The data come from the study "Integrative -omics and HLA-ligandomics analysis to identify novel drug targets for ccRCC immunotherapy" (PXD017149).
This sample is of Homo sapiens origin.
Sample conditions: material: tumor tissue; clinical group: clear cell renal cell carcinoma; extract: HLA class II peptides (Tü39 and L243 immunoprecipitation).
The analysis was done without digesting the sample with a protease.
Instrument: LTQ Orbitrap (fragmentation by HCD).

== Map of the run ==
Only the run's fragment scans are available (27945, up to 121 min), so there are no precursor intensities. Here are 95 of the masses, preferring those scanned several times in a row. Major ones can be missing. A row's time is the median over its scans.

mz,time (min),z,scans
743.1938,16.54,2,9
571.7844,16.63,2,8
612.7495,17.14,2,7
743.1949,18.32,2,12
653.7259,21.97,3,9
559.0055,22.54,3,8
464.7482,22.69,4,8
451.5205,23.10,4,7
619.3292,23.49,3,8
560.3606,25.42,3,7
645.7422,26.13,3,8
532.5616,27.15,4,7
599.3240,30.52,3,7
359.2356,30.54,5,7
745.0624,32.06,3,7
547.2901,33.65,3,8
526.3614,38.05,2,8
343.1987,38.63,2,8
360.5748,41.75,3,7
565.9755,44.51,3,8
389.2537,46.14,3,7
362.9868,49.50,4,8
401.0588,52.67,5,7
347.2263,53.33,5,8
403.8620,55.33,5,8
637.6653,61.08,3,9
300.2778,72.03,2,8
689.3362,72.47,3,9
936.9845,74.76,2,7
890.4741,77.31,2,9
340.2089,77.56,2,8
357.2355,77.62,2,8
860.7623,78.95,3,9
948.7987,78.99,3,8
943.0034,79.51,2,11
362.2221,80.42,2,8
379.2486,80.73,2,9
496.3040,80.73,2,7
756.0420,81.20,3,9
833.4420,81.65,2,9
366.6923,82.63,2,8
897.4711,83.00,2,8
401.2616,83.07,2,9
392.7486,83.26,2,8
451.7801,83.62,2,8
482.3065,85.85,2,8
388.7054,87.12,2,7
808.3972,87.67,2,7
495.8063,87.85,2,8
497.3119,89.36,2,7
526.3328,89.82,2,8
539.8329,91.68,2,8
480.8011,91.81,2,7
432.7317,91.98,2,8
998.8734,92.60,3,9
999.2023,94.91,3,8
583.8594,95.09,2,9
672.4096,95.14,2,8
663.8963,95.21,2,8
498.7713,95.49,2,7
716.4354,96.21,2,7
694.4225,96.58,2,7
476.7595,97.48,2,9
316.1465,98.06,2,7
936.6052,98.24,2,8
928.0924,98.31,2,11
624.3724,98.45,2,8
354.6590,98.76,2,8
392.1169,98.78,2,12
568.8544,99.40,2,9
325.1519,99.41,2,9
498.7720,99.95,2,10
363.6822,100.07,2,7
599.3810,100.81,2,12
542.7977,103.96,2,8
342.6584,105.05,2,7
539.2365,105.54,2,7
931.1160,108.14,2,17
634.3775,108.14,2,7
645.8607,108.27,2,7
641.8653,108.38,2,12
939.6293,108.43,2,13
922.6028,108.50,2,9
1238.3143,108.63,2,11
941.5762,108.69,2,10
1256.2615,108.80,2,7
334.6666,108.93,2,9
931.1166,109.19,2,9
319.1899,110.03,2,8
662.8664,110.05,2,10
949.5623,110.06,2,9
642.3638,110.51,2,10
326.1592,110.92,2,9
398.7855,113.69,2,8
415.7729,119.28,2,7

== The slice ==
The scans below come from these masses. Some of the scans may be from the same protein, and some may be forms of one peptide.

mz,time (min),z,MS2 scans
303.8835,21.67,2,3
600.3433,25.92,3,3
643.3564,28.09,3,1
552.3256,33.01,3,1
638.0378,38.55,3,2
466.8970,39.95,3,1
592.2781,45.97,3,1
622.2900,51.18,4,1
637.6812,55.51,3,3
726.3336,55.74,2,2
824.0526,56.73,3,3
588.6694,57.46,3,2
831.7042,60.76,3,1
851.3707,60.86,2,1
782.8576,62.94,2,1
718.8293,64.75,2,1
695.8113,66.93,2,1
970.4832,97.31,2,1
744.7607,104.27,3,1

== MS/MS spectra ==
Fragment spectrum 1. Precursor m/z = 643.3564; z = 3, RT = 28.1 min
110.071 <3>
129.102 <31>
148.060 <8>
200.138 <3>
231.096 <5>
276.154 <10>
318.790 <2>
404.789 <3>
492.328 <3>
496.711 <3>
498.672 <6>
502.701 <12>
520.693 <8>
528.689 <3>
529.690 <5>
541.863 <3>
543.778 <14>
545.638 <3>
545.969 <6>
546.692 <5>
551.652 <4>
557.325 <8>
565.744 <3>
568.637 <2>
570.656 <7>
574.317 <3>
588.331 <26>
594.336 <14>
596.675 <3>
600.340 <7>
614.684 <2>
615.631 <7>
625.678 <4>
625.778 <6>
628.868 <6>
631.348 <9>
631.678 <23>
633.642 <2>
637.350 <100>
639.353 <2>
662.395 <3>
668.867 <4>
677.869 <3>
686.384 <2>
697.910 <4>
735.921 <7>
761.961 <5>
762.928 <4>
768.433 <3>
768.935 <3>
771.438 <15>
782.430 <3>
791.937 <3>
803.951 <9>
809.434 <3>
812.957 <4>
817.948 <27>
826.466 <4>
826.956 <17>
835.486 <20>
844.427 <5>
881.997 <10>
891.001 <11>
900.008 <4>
Leading candidate: EEKAVLRKERDNLAKE, very high
Protein: Plasmalemma vesicle-associated protein (PLVAP, Q9BX97)
Assignments: 148.060 y1+ +E, 276.154 y2+ +K, 574.317 y5+ +NLA, 686.384 y11++, 735.921 y12++ +V, 771.438 y13++ +A, 835.486 y14++ +K, 557.325 y14+++, 900.008 y15++ +E, 600.340 y15+++, 826.466 b7+, 677.869 b11++, 826.956 b14++ +NLA, 891.001 b15++ +K, 762.928 y13-NH3++, 668.867 b11-H2O++, 782.430 b13-H2O++, 817.948 b14-H2O++, 881.997 b15-H2O++, 231.096 a2+, 637.350 parent-H2O+++, 200.138 int(KA)

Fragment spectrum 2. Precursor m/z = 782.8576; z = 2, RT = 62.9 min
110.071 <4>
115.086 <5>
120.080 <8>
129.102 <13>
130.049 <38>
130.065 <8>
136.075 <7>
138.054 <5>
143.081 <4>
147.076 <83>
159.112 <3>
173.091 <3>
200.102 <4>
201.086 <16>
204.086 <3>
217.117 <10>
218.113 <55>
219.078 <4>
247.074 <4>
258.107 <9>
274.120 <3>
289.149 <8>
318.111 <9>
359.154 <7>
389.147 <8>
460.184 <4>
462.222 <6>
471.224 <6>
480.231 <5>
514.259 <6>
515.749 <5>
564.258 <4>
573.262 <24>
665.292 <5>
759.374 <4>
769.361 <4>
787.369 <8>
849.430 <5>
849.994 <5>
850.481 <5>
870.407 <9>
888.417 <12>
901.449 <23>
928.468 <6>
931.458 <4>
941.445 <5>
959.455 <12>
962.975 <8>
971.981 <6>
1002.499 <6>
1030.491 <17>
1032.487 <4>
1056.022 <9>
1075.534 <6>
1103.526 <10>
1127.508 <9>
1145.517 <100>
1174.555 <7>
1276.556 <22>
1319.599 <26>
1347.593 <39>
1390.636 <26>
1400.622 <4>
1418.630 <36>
Leading candidate: EDLRSWTAADMAAQ, very high
Protein: HLA class I histocompatibility antigen, A alpha chain (HLA-A, P04439) (or a close relative)
Assignments: 147.076 y1+ +Q, 218.113 y2+ +A, 289.149 y3+ +A, 514.259 b4+, 787.369 b6+ +SW, 888.417 b7+ +T, 959.455 b8+ +A, 480.231 b8++, 1030.491 b9+ +A, 515.749 b9++, 1145.517 b10+ +D, 573.262 b10++, 1276.556 b11+ +M, 1347.593 b12+ +A, 1418.630 b13+ +A, 130.049 y1-NH3+, 200.102 y2-H2O+, 201.086 y2-NH3+, 769.361 b6-H2O+, 870.407 b7-H2O+, 941.445 b8-H2O+, 471.224 b8-H2O++, 1127.508 b10-H2O+, 564.258 b10-H2O++, 665.292 b12-H2O++, 1400.622 b13-H2O+, 759.374 a6+, 931.458 a8+, 1002.499 a9+, 1319.599 a12+, 1390.636 a13+, 115.086 int(AA-CO), 143.081 int(AA), 173.091 int(TA), 219.078 int(DM-CO), 247.074 int(DM), 258.107 int(AAD), 274.120 int(MAA), 318.111 int(ADM), 359.154 int(TAAD), 389.147 int(AADM)

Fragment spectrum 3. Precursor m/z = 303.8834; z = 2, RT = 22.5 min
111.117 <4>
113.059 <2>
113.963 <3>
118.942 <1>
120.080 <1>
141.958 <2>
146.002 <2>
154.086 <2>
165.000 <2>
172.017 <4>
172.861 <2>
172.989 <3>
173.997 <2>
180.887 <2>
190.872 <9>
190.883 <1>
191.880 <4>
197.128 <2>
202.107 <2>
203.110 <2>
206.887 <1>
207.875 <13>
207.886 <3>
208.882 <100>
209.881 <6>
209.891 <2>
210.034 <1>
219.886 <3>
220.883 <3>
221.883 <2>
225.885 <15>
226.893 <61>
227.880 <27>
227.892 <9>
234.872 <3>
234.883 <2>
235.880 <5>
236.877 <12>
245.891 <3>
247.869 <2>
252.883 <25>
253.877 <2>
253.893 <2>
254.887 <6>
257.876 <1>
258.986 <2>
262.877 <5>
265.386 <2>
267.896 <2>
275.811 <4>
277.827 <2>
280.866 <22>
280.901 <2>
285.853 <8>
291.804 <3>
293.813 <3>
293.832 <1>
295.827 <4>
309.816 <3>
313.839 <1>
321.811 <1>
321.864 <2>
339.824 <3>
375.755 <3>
Leading candidate: none found

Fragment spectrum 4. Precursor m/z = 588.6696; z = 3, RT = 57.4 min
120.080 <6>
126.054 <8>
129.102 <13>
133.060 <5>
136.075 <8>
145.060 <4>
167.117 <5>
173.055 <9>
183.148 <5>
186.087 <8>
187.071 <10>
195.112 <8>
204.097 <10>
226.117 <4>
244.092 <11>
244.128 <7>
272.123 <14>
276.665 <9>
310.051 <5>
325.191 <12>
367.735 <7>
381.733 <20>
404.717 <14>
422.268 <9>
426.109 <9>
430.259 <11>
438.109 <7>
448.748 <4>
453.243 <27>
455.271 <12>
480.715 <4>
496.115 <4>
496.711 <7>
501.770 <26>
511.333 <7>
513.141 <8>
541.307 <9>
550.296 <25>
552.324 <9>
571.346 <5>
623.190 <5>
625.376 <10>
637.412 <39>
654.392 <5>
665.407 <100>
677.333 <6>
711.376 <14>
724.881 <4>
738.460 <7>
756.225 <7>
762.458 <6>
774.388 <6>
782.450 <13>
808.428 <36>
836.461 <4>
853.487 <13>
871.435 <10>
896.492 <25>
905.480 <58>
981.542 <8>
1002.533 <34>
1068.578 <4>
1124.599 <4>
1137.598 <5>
Leading candidate: ARNLPLPPPPPPRGGDL, high
Protein: Heterogeneous nuclear ribonucleoprotein K (HNRNPK, P61978)
Assignments: 711.376 y7+, 808.428 y8+ +P, 404.717 y8++, 905.480 y9+ +P, 453.243 y9++, 1002.533 y10+ +P, 501.770 y10++, 550.296 y11++ +P, 455.271 b4+, 552.324 b5+ +P, 276.665 b5++, 665.407 b6+ +L, 762.458 b7+ +P, 381.733 b7++, 430.259 b8++ +P, 637.412 a6+, 145.060 int(GD-CO), 167.117 int(PP-CO), 173.055 int(GD), 195.112 int(PP)

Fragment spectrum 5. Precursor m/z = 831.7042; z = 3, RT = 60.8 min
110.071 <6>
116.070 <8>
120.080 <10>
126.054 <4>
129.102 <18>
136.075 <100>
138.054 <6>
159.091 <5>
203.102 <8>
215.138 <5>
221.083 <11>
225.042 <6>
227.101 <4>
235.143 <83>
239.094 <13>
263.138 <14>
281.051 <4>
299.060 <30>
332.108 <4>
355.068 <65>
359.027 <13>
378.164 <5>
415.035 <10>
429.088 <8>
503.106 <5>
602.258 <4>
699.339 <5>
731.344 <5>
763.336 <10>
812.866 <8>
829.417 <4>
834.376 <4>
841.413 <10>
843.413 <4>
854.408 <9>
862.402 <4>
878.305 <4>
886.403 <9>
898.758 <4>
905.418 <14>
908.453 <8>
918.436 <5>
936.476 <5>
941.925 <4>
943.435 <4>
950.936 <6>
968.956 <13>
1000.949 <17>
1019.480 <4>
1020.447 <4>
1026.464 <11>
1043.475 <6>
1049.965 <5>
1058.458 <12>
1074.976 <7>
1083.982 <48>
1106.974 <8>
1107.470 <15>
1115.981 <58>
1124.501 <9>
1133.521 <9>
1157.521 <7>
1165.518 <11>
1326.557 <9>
Leading candidate: YVDDTQFVRFDSDAASQRM(+15.99)EP, very high
Protein: HLA class I histocompatibility antigen, A alpha chain (HLA-A, P04439)
Assignments: 116.070 y1+ +P, 763.336 y6+, 834.376 y7+ +A, 905.418 y8+ +A, 1020.447 y9+ +D, 1107.470 y10+ +S, 812.866 y14++, 886.403 y15++ +F, 1000.949 y17++ +TQ, 1058.458 y18++ +D, 1115.981 y19++ +D, 1165.518 y20++ +V, 263.138 b2+ +YV, 378.164 b3+ +D, 227.101 y2-H2O+, 699.339 y6-CH4SO+, 841.413 y8-CH4SO+, 1043.475 y10-CH4SO+, 854.408 y15-CH4SO++, 941.925 y16-NH3++, 968.956 y17-CH4SO++, 1026.464 y18-CH4SO++, 1049.965 y18-NH3++, 1083.982 y19-CH4SO++, 1106.974 y19-H2O++, 1133.521 y20-CH4SO++, 235.143 a2+, 332.108 int(DDT), 120.080 imm(F), 136.075 imm(Y)

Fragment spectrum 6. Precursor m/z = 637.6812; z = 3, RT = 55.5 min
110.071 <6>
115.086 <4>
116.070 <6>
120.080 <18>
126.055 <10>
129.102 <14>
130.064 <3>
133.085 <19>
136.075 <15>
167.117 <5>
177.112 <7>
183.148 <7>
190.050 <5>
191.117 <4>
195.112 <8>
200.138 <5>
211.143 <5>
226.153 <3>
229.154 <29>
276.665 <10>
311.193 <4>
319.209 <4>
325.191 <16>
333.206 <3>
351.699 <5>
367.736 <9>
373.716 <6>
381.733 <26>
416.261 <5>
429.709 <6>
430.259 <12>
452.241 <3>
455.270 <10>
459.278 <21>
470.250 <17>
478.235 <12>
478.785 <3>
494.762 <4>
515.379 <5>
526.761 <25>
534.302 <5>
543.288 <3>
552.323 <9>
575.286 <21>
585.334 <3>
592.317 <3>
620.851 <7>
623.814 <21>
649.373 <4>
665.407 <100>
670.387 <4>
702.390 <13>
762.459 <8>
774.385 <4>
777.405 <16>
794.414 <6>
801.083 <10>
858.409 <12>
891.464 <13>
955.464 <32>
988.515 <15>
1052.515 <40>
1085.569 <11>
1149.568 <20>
Relative to scan 4, this peptide measures about 147.03 Da heavier. The peaks in common include scan 4's b4+, b5+, b5++, b6+, b7+, b7++ and b8++. Shifted by that mass, divided by the ion's charge: scan 4's y7+ to 858.409 (y8+ here), y8+ to 955.464 (y9+ here), y8++ to 478.235 (y9++ here), y9+ to 1052.515 (y10+ here), y9++ to 526.761 (y10++ here).
Leading candidate: ARNLPLPPPPPPRGGDLM(+15.99), high
Protein: Heterogeneous nuclear ribonucleoprotein K (HNRNPK, P61978)
Assignments: 858.409 y8+, 429.709 y8++, 955.464 y9+ +P, 478.235 y9++, 1052.515 y10+ +P, 526.761 y10++, 1149.568 y11+ +P, 575.286 y11++, 623.814 y12++ +P, 455.270 b4+, 552.323 b5+ +P, 276.665 b5++, 665.407 b6+ +L, 333.206 b6++, 762.459 b7+ +P, 381.733 b7++, 430.259 b8++ +P, 478.785 b9++ +P, 794.414 y8-CH4SO+, 891.464 y9-CH4SO+, 988.515 y10-CH4SO+, 494.762 y10-CH4SO++, 1085.569 y11-CH4SO+, 543.288 y11-CH4SO++, 167.117 int(PP-CO), 183.148 int(LP-CO), 195.112 int(PP), 211.143 int(LP)

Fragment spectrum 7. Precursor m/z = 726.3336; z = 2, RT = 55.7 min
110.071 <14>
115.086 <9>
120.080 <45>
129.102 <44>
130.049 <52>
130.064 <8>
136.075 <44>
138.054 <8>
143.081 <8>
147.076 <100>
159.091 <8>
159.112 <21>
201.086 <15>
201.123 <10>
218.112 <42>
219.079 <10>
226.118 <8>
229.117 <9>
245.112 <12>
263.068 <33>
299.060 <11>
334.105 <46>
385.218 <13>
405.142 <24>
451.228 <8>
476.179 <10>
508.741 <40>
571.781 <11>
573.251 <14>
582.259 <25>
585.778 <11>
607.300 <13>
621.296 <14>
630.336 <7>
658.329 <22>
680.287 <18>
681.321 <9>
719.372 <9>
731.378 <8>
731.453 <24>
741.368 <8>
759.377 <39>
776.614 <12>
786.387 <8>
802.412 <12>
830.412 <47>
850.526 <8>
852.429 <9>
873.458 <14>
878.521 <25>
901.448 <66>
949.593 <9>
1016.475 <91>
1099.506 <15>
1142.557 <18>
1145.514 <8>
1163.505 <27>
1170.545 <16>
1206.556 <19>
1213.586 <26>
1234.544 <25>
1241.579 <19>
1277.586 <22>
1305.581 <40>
Against scan 2, the neutral mass is about 113.05 Da lighter. Shared peaks include scan 2's y1+ and y2+. Moved by the same mass: scan 2's b11+ to 1163.505 (b10+ here), b12+ to 1234.544 (b11+ here), b13+ to 1305.581 (b12+ here).
Leading candidate: DLRSWTAADM(+15.99)AAQ, very high
Protein: HLA class I histocompatibility antigen, A alpha chain (HLA-A, P04439) (or a close relative)
Assignments: 147.076 y1+ +Q, 218.112 y2+ +A, 229.117 b2+ +DL, 385.218 b3+ +R, 658.329 b5+ +SW, 759.377 b6+ +T, 830.412 b7+ +A, 901.448 b8+ +A, 451.228 b8++, 1016.475 b9+ +D, 508.741 b9++, 1163.505 b10+ +M(+15.99), 582.259 b10++, 1234.544 b11+ +A, 1305.581 b12+ +A, 130.049 y1-NH3+, 201.086 y2-NH3+, 741.368 b6-H2O+, 1099.506 b10-CH4SO+, 573.251 b10-H2O++, 1170.545 b11-CH4SO+, 1241.579 b12-CH4SO+, 201.123 a2+, 630.336 a5+, 731.378 a6+, 802.412 a7+, 873.458 a8+, 1206.556 a11+, 1277.586 a12+, 115.086 int(AA-CO), 143.081 int(AA), 219.079 int(M(+15.99)A), 263.068 int(DM(+15.99)), 334.105 int(ADM(+15.99)), 405.142 int(AADM(+15.99)), 159.091 imm(W)

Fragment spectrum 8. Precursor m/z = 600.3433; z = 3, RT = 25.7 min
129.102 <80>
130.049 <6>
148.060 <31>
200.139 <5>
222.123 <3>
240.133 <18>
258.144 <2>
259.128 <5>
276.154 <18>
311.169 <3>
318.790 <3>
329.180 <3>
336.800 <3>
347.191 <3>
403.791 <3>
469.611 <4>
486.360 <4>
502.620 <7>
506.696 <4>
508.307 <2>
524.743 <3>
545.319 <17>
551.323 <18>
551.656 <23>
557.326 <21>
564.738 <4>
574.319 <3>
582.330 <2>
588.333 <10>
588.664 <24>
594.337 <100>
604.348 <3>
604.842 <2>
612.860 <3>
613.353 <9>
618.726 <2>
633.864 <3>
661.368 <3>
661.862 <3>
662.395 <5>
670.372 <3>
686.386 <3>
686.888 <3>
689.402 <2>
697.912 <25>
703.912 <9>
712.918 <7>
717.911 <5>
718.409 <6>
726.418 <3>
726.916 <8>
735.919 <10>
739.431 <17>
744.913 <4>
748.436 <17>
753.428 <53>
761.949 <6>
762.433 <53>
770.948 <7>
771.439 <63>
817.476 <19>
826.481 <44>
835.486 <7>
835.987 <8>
Relative to scan 1, this peptide measures about 129.04 Da lighter. Recurring here: that scan's y1+, y2+, y5+, y11++, y12++, y13++, y14++ and y14+++. Moved by the same mass, divided by the ion's charge: scan 1's b11++ to 613.353 (b10++ here), b14++ to 762.433 (b13++ here), b15++ to 826.481 (b14++ here).
Leading candidate: EKAVLRKERDNLAKE, very high
Protein: Plasmalemma vesicle-associated protein (PLVAP, Q9BX97)
Assignments: 148.060 y1+ +E, 276.154 y2+ +K, 347.191 y3+ +A, 574.319 y5+ +NL, 686.386 y11++, 735.919 y12++ +V, 771.439 y13++ +A, 835.486 y14++ +K, 557.326 y14+++, 258.144 b2+ +EK, 329.180 b3+ +A, 613.353 b10++, 670.372 b11++ +N, 726.916 b12++ +L, 762.433 b13++ +A, 826.481 b14++ +K, 130.049 y1-H2O+, 259.128 y2-NH3+, 240.133 b2-H2O+, 311.169 b3-H2O+, 604.348 b10-H2O++, 604.842 b10-NH3++, 661.368 b11-H2O++, 661.862 b11-NH3++, 717.911 b12-H2O++, 753.428 b13-H2O++, 817.476 b14-H2O++, 594.337 parent-H2O+++, 200.139 int(KA), 686.888 y11++ 13C, 718.409 b12-H2O++ 13C, 835.987 y14++ 13C

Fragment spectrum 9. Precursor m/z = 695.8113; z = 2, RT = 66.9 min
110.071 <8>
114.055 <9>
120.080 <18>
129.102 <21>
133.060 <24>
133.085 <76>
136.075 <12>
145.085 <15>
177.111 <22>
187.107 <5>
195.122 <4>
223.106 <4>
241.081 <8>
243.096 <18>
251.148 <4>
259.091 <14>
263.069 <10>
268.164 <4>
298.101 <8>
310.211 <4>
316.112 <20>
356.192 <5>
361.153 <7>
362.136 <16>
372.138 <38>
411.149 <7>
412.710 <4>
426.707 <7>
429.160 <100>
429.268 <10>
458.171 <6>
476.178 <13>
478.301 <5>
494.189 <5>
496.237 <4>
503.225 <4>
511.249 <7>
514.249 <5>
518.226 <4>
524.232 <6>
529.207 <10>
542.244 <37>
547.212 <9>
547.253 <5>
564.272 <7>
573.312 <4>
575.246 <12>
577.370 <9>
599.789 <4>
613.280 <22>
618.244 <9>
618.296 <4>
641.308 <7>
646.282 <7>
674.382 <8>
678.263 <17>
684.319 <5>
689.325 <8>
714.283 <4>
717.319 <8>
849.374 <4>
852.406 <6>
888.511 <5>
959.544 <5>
Leading candidate: (+42.01)-AEEGIAAGGVM(+15.99)DVN, very high
Protein: Small ribosomal subunit protein eS12 (RPS12, P25398)
Assignments: 133.060 y1+ +N, 494.189 y4+ +M(+15.99)DV, 849.374 y9+, 114.055 b1+ +(+42.01)-A, 243.096 b2+ +E, 372.138 b3+ +E, 429.160 b4+ +G, 542.244 b5+ +I, 613.280 b6+ +A, 684.319 b7+ +A, 476.178 y4-H2O+, 575.246 y5-H2O+, 411.149 b4-H2O+, 524.232 b5-H2O+, 514.249 a5+, 298.101 int(EEG-H2O), 316.112 int(EEG), 361.153 int(GGVM(+15.99)), 362.136 int(VM(+15.99)D)

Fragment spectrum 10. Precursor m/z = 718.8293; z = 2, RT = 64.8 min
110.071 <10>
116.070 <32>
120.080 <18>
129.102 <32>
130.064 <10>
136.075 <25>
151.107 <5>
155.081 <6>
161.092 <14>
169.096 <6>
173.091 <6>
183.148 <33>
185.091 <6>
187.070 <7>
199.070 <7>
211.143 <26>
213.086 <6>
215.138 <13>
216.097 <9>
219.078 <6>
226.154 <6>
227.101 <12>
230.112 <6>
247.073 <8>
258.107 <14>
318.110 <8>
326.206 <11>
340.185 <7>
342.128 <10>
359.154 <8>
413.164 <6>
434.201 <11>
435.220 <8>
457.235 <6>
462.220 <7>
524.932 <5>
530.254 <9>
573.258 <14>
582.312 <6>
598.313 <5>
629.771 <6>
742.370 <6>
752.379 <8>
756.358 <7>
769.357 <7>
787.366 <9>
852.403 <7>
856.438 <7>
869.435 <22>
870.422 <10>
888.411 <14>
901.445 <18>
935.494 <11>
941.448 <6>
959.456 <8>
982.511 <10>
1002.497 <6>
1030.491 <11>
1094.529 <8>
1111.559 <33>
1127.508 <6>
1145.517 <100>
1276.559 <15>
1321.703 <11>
Against scan 2, the neutral mass is about 128.06 Da lighter. Recurring here: that scan's b6+, b7+, b8+, b9+, b10+, b10++ and b11+. Shifted by that mass: scan 2's y3+ to 161.092 (y2+ here).
Leading candidate: EDLRSWTAADMAA, very high
Protein: HLA class I histocompatibility antigen, A alpha chain (HLA-A, P04439) (or a close relative)
Assignments: 161.092 y2+ +AA, 787.366 b6+, 888.411 b7+ +T, 959.456 b8+ +A, 1030.491 b9+ +A, 1145.517 b10+ +D, 573.258 b10++, 1276.559 b11+ +M, 769.357 b6-H2O+, 941.448 b8-H2O+, 1127.508 b10-H2O+, 629.771 b11-H2O++, 1002.497 a9+, 258.107 int(AAD), 318.110 int(ADM), 359.154 int(TAAD)

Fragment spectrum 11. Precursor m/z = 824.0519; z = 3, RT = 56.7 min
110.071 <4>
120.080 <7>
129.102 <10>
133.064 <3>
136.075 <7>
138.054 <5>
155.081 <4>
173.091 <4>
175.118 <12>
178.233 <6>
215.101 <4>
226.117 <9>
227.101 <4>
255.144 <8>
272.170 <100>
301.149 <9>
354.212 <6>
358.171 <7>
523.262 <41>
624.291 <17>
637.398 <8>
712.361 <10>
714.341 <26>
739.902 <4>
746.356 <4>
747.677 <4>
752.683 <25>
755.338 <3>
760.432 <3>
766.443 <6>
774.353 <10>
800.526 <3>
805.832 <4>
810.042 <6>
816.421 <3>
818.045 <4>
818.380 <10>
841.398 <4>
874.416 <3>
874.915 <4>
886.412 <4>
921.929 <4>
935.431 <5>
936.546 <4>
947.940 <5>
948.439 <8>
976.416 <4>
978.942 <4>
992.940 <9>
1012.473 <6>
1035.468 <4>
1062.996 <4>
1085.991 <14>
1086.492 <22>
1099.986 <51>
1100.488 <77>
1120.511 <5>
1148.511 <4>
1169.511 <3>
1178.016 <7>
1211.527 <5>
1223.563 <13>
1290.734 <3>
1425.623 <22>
Leading candidate: VDDTQFVRFDSDAASQRMEPR, high
Protein: HLA class I histocompatibility antigen, A alpha chain (HLA-A, P04439)
Assignments: 175.118 y1+ +R, 272.170 y2+ +P, 523.262 y9++, 624.291 y11++ +SD, 755.338 y13++ +FD, 714.341 y18+++, 752.683 y19+++ +D, 215.101 b2+ +VD, 1223.563 b10+, 1425.623 b12+ +SD, 1035.468 b18++, 1099.986 b19++ +E, 1148.511 b20++ +P, 255.144 y2-NH3+, 886.412 y7-NH3+, 874.416 y15-NH3++, 947.940 y16-NH3++, 818.045 parent-H2O+++, 818.380 parent-NH3+++, 227.101 int(EP), 358.171 int(AASQ), 120.080 imm(F), 874.915 y15-NH3++ 13C, 948.439 y16-NH3++ 13C, 1100.488 b19++ 13C

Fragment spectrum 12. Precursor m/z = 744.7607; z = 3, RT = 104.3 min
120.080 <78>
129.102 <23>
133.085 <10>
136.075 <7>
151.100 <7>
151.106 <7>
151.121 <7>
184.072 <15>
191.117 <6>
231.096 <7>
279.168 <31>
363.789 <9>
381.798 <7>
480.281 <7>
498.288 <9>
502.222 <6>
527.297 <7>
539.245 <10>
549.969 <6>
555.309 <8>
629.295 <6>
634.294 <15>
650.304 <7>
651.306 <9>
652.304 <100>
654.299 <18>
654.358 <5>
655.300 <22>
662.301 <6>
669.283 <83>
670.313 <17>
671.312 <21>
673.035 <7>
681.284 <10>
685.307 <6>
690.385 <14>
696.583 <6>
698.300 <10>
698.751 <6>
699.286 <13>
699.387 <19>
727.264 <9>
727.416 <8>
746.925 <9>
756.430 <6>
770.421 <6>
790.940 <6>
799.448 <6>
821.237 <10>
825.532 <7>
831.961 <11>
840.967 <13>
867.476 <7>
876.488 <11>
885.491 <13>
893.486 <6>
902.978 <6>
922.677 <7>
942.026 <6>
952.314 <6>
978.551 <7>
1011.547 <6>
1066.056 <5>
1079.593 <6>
Leading candidate: KAPDKNVIFSPLSISTALAFL, high
Protein: Alpha-1-antichymotrypsin (SERPINA3, P01011)
Assignments: 279.168 y2+ +FL, 654.358 b6+, 699.387 b13++, 799.448 b15++ +IS, 885.491 b17++ +TA, 942.026 b18++ +L, 498.288 b9-H2O++, 690.385 b13-H2O++, 746.925 b14-H2O++, 790.940 b15-NH3++, 840.967 b16-H2O++, 876.488 b17-H2O++, 120.080 imm(F)

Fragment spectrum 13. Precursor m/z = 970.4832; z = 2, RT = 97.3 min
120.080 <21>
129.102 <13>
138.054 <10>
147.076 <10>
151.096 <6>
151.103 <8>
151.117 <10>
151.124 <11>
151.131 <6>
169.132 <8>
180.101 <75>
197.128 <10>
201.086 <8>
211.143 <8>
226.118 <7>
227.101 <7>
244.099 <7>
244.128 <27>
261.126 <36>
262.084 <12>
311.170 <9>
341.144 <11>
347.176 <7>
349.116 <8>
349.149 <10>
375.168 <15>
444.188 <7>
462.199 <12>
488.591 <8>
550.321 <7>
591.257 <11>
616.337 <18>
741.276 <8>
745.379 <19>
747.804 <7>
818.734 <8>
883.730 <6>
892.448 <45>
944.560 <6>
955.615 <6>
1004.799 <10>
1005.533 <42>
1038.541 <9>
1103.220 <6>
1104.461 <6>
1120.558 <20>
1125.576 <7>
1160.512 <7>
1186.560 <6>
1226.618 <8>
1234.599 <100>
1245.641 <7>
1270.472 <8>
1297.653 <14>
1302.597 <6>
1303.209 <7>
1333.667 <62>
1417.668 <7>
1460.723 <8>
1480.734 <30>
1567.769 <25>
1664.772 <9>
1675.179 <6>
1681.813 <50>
Leading candidate: IMNSFLNDIFERIAGEA, high
Protein: Putative histone H2B type 2-C (H2BC20P, Q6DN03) (or a close relative)
Assignments: 616.337 y6+, 745.379 y7+ +E, 892.448 y8+ +F, 1005.533 y9+ +I, 1120.558 y10+ +D, 1234.599 y11+ +N, 201.086 y2-H2O+, 349.149 int(NSF), 120.080 imm(F)

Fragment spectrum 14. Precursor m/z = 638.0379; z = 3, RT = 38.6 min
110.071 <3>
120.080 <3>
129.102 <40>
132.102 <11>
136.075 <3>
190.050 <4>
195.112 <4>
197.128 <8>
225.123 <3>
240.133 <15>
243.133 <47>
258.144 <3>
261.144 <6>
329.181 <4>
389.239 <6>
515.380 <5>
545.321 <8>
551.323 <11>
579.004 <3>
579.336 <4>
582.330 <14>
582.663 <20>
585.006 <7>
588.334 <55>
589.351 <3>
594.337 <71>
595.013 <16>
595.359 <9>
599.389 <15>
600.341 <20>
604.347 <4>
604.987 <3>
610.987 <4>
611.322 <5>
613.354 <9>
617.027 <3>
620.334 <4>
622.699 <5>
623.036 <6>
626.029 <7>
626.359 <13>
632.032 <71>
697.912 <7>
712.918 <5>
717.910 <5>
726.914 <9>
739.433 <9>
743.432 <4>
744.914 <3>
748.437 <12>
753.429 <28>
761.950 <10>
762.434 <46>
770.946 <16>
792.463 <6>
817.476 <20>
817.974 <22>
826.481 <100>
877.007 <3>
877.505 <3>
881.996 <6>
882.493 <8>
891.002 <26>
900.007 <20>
Against scan 8, the neutral mass is about 113.08 Da heavier. Shared peaks include that scan's b2+, b3+, b10++, b12++, b13++ and b14++. Shifted by that mass, divided by the ion's charge: that scan's y1+ to 261.144 (y2+ here), y2+ to 389.239 (y3+ here), y12++ to 792.463 (y13++ here).
Leading candidate: EKAVLRKERDNLAKEL, high
Protein: Plasmalemma vesicle-associated protein (PLVAP, Q9BX97)
Assignments: 132.102 y1+ +L, 261.144 y2+ +E, 389.239 y3+ +K, 792.463 y13++, 258.144 b2+ +EK, 329.181 b3+ +A, 613.354 b10++, 726.914 b12++ +NL, 762.434 b13++ +A, 826.481 b14++ +K, 891.002 b15++ +E, 243.133 y2-H2O+, 240.133 b2-H2O+, 604.347 b10-H2O++, 717.910 b12-H2O++, 753.429 b13-H2O++, 817.476 b14-H2O++, 817.974 b14-NH3++, 881.996 b15-H2O++, 882.493 b15-NH3++, 632.032 parent-H2O+++

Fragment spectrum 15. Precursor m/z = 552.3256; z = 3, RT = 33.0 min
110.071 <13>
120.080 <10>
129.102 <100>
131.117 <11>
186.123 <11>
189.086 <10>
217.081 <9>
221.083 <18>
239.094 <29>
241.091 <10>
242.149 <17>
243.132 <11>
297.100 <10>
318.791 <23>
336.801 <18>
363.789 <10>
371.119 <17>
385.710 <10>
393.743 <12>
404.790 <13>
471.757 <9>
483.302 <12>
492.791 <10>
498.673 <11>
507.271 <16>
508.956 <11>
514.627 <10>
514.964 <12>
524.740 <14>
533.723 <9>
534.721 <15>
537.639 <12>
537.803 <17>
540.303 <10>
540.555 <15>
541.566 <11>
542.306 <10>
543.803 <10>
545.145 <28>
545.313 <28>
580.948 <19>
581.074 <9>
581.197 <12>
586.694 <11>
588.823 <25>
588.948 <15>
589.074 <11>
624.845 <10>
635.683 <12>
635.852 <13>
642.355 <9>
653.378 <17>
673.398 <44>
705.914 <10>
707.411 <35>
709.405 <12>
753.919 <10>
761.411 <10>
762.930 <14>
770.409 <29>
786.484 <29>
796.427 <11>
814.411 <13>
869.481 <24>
Leading candidate: LQSKNAGAVIGKGGKNI, high
Protein: Heterogeneous nuclear ribonucleoprotein K (HNRNPK, P61978)
Assignments: 673.398 y7+, 786.484 y8+ +I, 393.743 y8++, 707.411 y15++, 514.627 y16+++ +Q, 242.149 b2+ +LQ, 642.355 b6+, 770.409 b8+ +GA, 385.710 b8++, 869.481 b9+ +V, 762.930 y16-NH3++, 753.919 b16-NH3++, 514.964 y16+++ 13C

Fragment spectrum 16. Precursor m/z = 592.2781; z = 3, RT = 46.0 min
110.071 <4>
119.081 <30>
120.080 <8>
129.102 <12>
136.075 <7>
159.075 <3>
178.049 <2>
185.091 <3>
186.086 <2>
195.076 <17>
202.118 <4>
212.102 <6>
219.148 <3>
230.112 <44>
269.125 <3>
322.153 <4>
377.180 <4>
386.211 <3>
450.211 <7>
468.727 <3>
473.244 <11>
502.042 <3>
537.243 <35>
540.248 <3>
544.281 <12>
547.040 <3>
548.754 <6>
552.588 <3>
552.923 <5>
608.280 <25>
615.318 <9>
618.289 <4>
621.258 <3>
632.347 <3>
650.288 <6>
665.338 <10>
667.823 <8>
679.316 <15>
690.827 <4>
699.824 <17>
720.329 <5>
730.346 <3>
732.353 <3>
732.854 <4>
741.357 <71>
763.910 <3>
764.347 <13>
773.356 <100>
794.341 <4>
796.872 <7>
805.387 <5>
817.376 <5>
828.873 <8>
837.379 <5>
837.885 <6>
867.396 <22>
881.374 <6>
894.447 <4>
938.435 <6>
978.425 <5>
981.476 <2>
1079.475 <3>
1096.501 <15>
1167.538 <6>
Leading candidate: TQFVRFDSDAASQRM(+15.99), very high
Protein: HLA class I histocompatibility antigen, A alpha chain (HLA-A, P04439)
Assignments: 322.153 y2+ +RM(+15.99), 450.211 y3+ +Q, 537.243 y4+ +S, 269.125 y4++, 608.280 y5+ +A, 679.316 y6+ +A, 794.341 y7+ +D, 881.374 y8+ +S, 650.288 y11++ +RFD, 699.824 y12++ +V, 773.356 y13++ +F, 837.379 y14++ +Q, 230.112 b2+ +TQ, 377.180 b3+ +F, 632.347 b5+ +VR, 894.447 b7+ +FD, 981.476 b8+ +S, 1096.501 b9+ +D, 548.754 b9++, 1167.538 b10+ +A, 805.387 b14++, 386.211 y3-CH4SO+, 473.244 y4-CH4SO+, 544.281 y5-CH4SO+, 730.346 y7-CH4SO+, 817.376 y8-CH4SO+, 618.289 y11-CH4SO++, 667.823 y12-CH4SO++, 741.357 y13-CH4SO++, 764.347 y13-H2O++, 828.873 y14-NH3++, 212.102 b2-H2O+, 615.318 b5-NH3+, 1079.475 b9-NH3+, 796.872 b14-NH3++, 202.118 a2+, 159.075 int(AS), 120.080 imm(F), 837.885 y14++ 13C

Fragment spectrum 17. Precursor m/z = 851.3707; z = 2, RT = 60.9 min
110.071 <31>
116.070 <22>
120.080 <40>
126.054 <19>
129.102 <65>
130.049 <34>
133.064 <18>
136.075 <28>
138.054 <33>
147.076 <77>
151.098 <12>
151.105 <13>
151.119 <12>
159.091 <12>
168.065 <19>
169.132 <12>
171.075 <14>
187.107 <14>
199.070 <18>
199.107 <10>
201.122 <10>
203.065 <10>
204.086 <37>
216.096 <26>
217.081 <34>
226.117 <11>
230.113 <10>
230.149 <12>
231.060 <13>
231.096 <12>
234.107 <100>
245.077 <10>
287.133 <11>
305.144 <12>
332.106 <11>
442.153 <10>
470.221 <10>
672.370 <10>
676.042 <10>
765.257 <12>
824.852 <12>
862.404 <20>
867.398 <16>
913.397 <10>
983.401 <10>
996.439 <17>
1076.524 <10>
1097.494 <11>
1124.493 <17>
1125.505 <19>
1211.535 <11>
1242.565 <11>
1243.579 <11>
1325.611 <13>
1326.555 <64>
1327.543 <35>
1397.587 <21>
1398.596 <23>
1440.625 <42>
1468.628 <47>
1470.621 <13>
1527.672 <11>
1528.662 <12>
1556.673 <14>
Leading candidate: DDTQFVRFDSDAASQ, very high
Protein: HLA class I histocompatibility antigen, A alpha chain (HLA-A, P04439)
Assignments: 147.076 y1+ +Q, 234.107 y2+ +S, 305.144 y3+ +A, 996.439 y9+, 1242.565 y11+ +FV, 231.060 b2+ +DD, 332.106 b3+ +T, 862.404 b7+, 1124.493 b9+ +FD, 1211.535 b10+ +S, 1326.555 b11+ +D, 1397.587 b12+ +A, 1468.628 b13+ +A, 130.049 y1-NH3+, 216.096 y2-H2O+, 217.081 y2-NH3+, 287.133 y3-H2O+, 442.153 b4-H2O+, 203.065 a2+, 1440.625 a13+, 230.113 int(TQ), 120.080 imm(F), 1125.505 b9+ 13C, 1398.596 b12+ 13C

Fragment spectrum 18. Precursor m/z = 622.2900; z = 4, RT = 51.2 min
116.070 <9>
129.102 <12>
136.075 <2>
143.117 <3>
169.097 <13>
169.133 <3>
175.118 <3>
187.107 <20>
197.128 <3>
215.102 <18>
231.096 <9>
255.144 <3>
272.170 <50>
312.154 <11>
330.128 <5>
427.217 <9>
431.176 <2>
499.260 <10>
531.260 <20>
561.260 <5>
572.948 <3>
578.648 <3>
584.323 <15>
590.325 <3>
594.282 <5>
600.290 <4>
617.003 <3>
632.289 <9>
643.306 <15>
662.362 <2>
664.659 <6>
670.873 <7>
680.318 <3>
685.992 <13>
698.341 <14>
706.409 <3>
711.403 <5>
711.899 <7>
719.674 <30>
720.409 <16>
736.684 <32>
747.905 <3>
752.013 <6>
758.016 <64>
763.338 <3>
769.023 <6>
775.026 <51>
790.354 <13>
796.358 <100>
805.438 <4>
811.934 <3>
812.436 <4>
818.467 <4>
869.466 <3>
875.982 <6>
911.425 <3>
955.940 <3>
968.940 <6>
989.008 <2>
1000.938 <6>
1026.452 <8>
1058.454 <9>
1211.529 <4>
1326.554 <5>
Relative to scan 11, the neutral mass is about 16.00 Da heavier. Shared peaks include scan 11's b2+, y1+ and y2+. Shifted by that mass, divided by the ion's charge: scan 11's y9++ to 531.260, y11++ to 632.289, y13++ to 763.338, y18+++ to 719.674, y19+++ to 758.016.
Leading candidate: VDDTQFVRFDSDAASQRM(+15.99)EPR, very high
Protein: HLA class I histocompatibility antigen, A alpha chain (HLA-A, P04439)
Assignments: 175.118 y1+ +R, 272.170 y2+ +P, 531.260 y9++, 632.289 y11++ +SD, 763.338 y13++ +FD, 561.260 y14+++ +R, 594.282 y15+++ +V, 643.306 y16+++ +F, 685.992 y17+++ +Q, 719.674 y18+++ +T, 758.016 y19+++ +D, 796.358 y20+++ +D, 215.102 b2+ +VD, 330.128 b3+ +D, 431.176 b4+ +T, 255.144 y2-NH3+, 499.260 y9-CH4SO++, 600.290 y11-CH4SO++, 955.940 y16-NH3++, 187.107 a2+

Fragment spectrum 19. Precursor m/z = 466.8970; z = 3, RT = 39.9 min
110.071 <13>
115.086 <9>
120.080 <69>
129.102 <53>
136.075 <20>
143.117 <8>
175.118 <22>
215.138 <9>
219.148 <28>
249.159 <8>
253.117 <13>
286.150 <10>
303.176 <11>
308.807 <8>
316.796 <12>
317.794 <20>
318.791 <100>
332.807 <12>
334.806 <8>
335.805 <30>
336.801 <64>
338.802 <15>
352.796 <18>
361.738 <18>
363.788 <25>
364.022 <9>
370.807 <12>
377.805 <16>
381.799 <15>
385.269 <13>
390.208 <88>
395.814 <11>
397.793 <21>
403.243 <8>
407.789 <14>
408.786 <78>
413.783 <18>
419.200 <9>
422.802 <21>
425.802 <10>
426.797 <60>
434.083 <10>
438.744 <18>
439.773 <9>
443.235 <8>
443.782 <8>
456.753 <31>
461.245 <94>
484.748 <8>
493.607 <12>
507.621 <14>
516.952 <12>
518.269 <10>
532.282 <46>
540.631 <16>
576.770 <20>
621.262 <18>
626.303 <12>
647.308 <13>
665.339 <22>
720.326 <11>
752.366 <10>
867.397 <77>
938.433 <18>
Leading candidate: FVRFDSDAASQR, very high
Protein: HLA class I histocompatibility antigen, A alpha chain (HLA-A, P04439)
Assignments: 175.118 y1+ +R, 303.176 y2+ +Q, 390.208 y3+ +S, 461.245 y4+ +A, 532.282 y5+ +A, 647.308 y6+ +D, 576.770 y10++, 626.303 y11++ +V, 403.243 b3+ +FVR, 665.339 b5+ +FD, 752.366 b6+ +S, 867.397 b7+ +D, 938.433 b8+ +A, 286.150 y2-NH3+, 443.235 y4-H2O+, 219.148 a2+, 419.200 int(RFD), 518.269 int(VRFD), 120.080 imm(F)

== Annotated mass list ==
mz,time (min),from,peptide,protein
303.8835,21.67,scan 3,not assigned,-
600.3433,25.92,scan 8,EKAVLRKERDNLAKE,PLVAP
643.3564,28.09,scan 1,EEKAVLRKERDNLAKE,PLVAP
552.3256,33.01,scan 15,LQSKNAGAVIGKGGKNI,HNRNPK
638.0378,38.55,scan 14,EKAVLRKERDNLAKEL,PLVAP
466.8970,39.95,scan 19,FVRFDSDAASQR,HLA-A
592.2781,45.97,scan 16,TQFVRFDSDAASQRM(+15.99),HLA-A
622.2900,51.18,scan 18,VDDTQFVRFDSDAASQRM(+15.99)EPR,HLA-A
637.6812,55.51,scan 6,ARNLPLPPPPPPRGGDLM(+15.99),HNRNPK
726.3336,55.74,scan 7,DLRSWTAADM(+15.99)AAQ,HLA-A (or a close relative)
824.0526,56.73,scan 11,VDDTQFVRFDSDAASQRMEPR,HLA-A
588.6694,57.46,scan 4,ARNLPLPPPPPPRGGDL,HNRNPK
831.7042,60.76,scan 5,YVDDTQFVRFDSDAASQRM(+15.99)EP,HLA-A
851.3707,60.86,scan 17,DDTQFVRFDSDAASQ,HLA-A
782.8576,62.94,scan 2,EDLRSWTAADMAAQ,HLA-A (or a close relative)
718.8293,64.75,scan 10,EDLRSWTAADMAA,HLA-A (or a close relative)
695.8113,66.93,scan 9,(+42.01)-AEEGIAAGGVM(+15.99)DVN,RPS12
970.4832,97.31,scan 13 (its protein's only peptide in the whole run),IMNSFLNDIFERIAGEA,H2BC20P (or a close relative) (rests on one peptide)
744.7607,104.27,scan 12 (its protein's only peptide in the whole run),KAPDKNVIFSPLSISTALAFL,SERPINA3 (rests on one peptide)

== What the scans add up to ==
- Scans 1, 8 and 14: 3 peptides of Plasmalemma vesicle-associated protein (PLVAP, Q9BX97). These scans cover residues 349-365 of its 442 residues.
- Scans 2, 5, 7, 10, 11, 16, 17, 18 and 19: 8 peptides of HLA class I histocompatibility antigen, A alpha chain (HLA-A, P04439). These scans cover residues 51-72 and 152-165 of its 365 residues. 3 of the peptides could also come from a close relative.
- Scans 4, 6 and 15: 3 peptides of Heterogeneous nuclear ribonucleoprotein K (HNRNPK, P61978). These scans cover residues 49-65 and 304-321 of its 463 residues.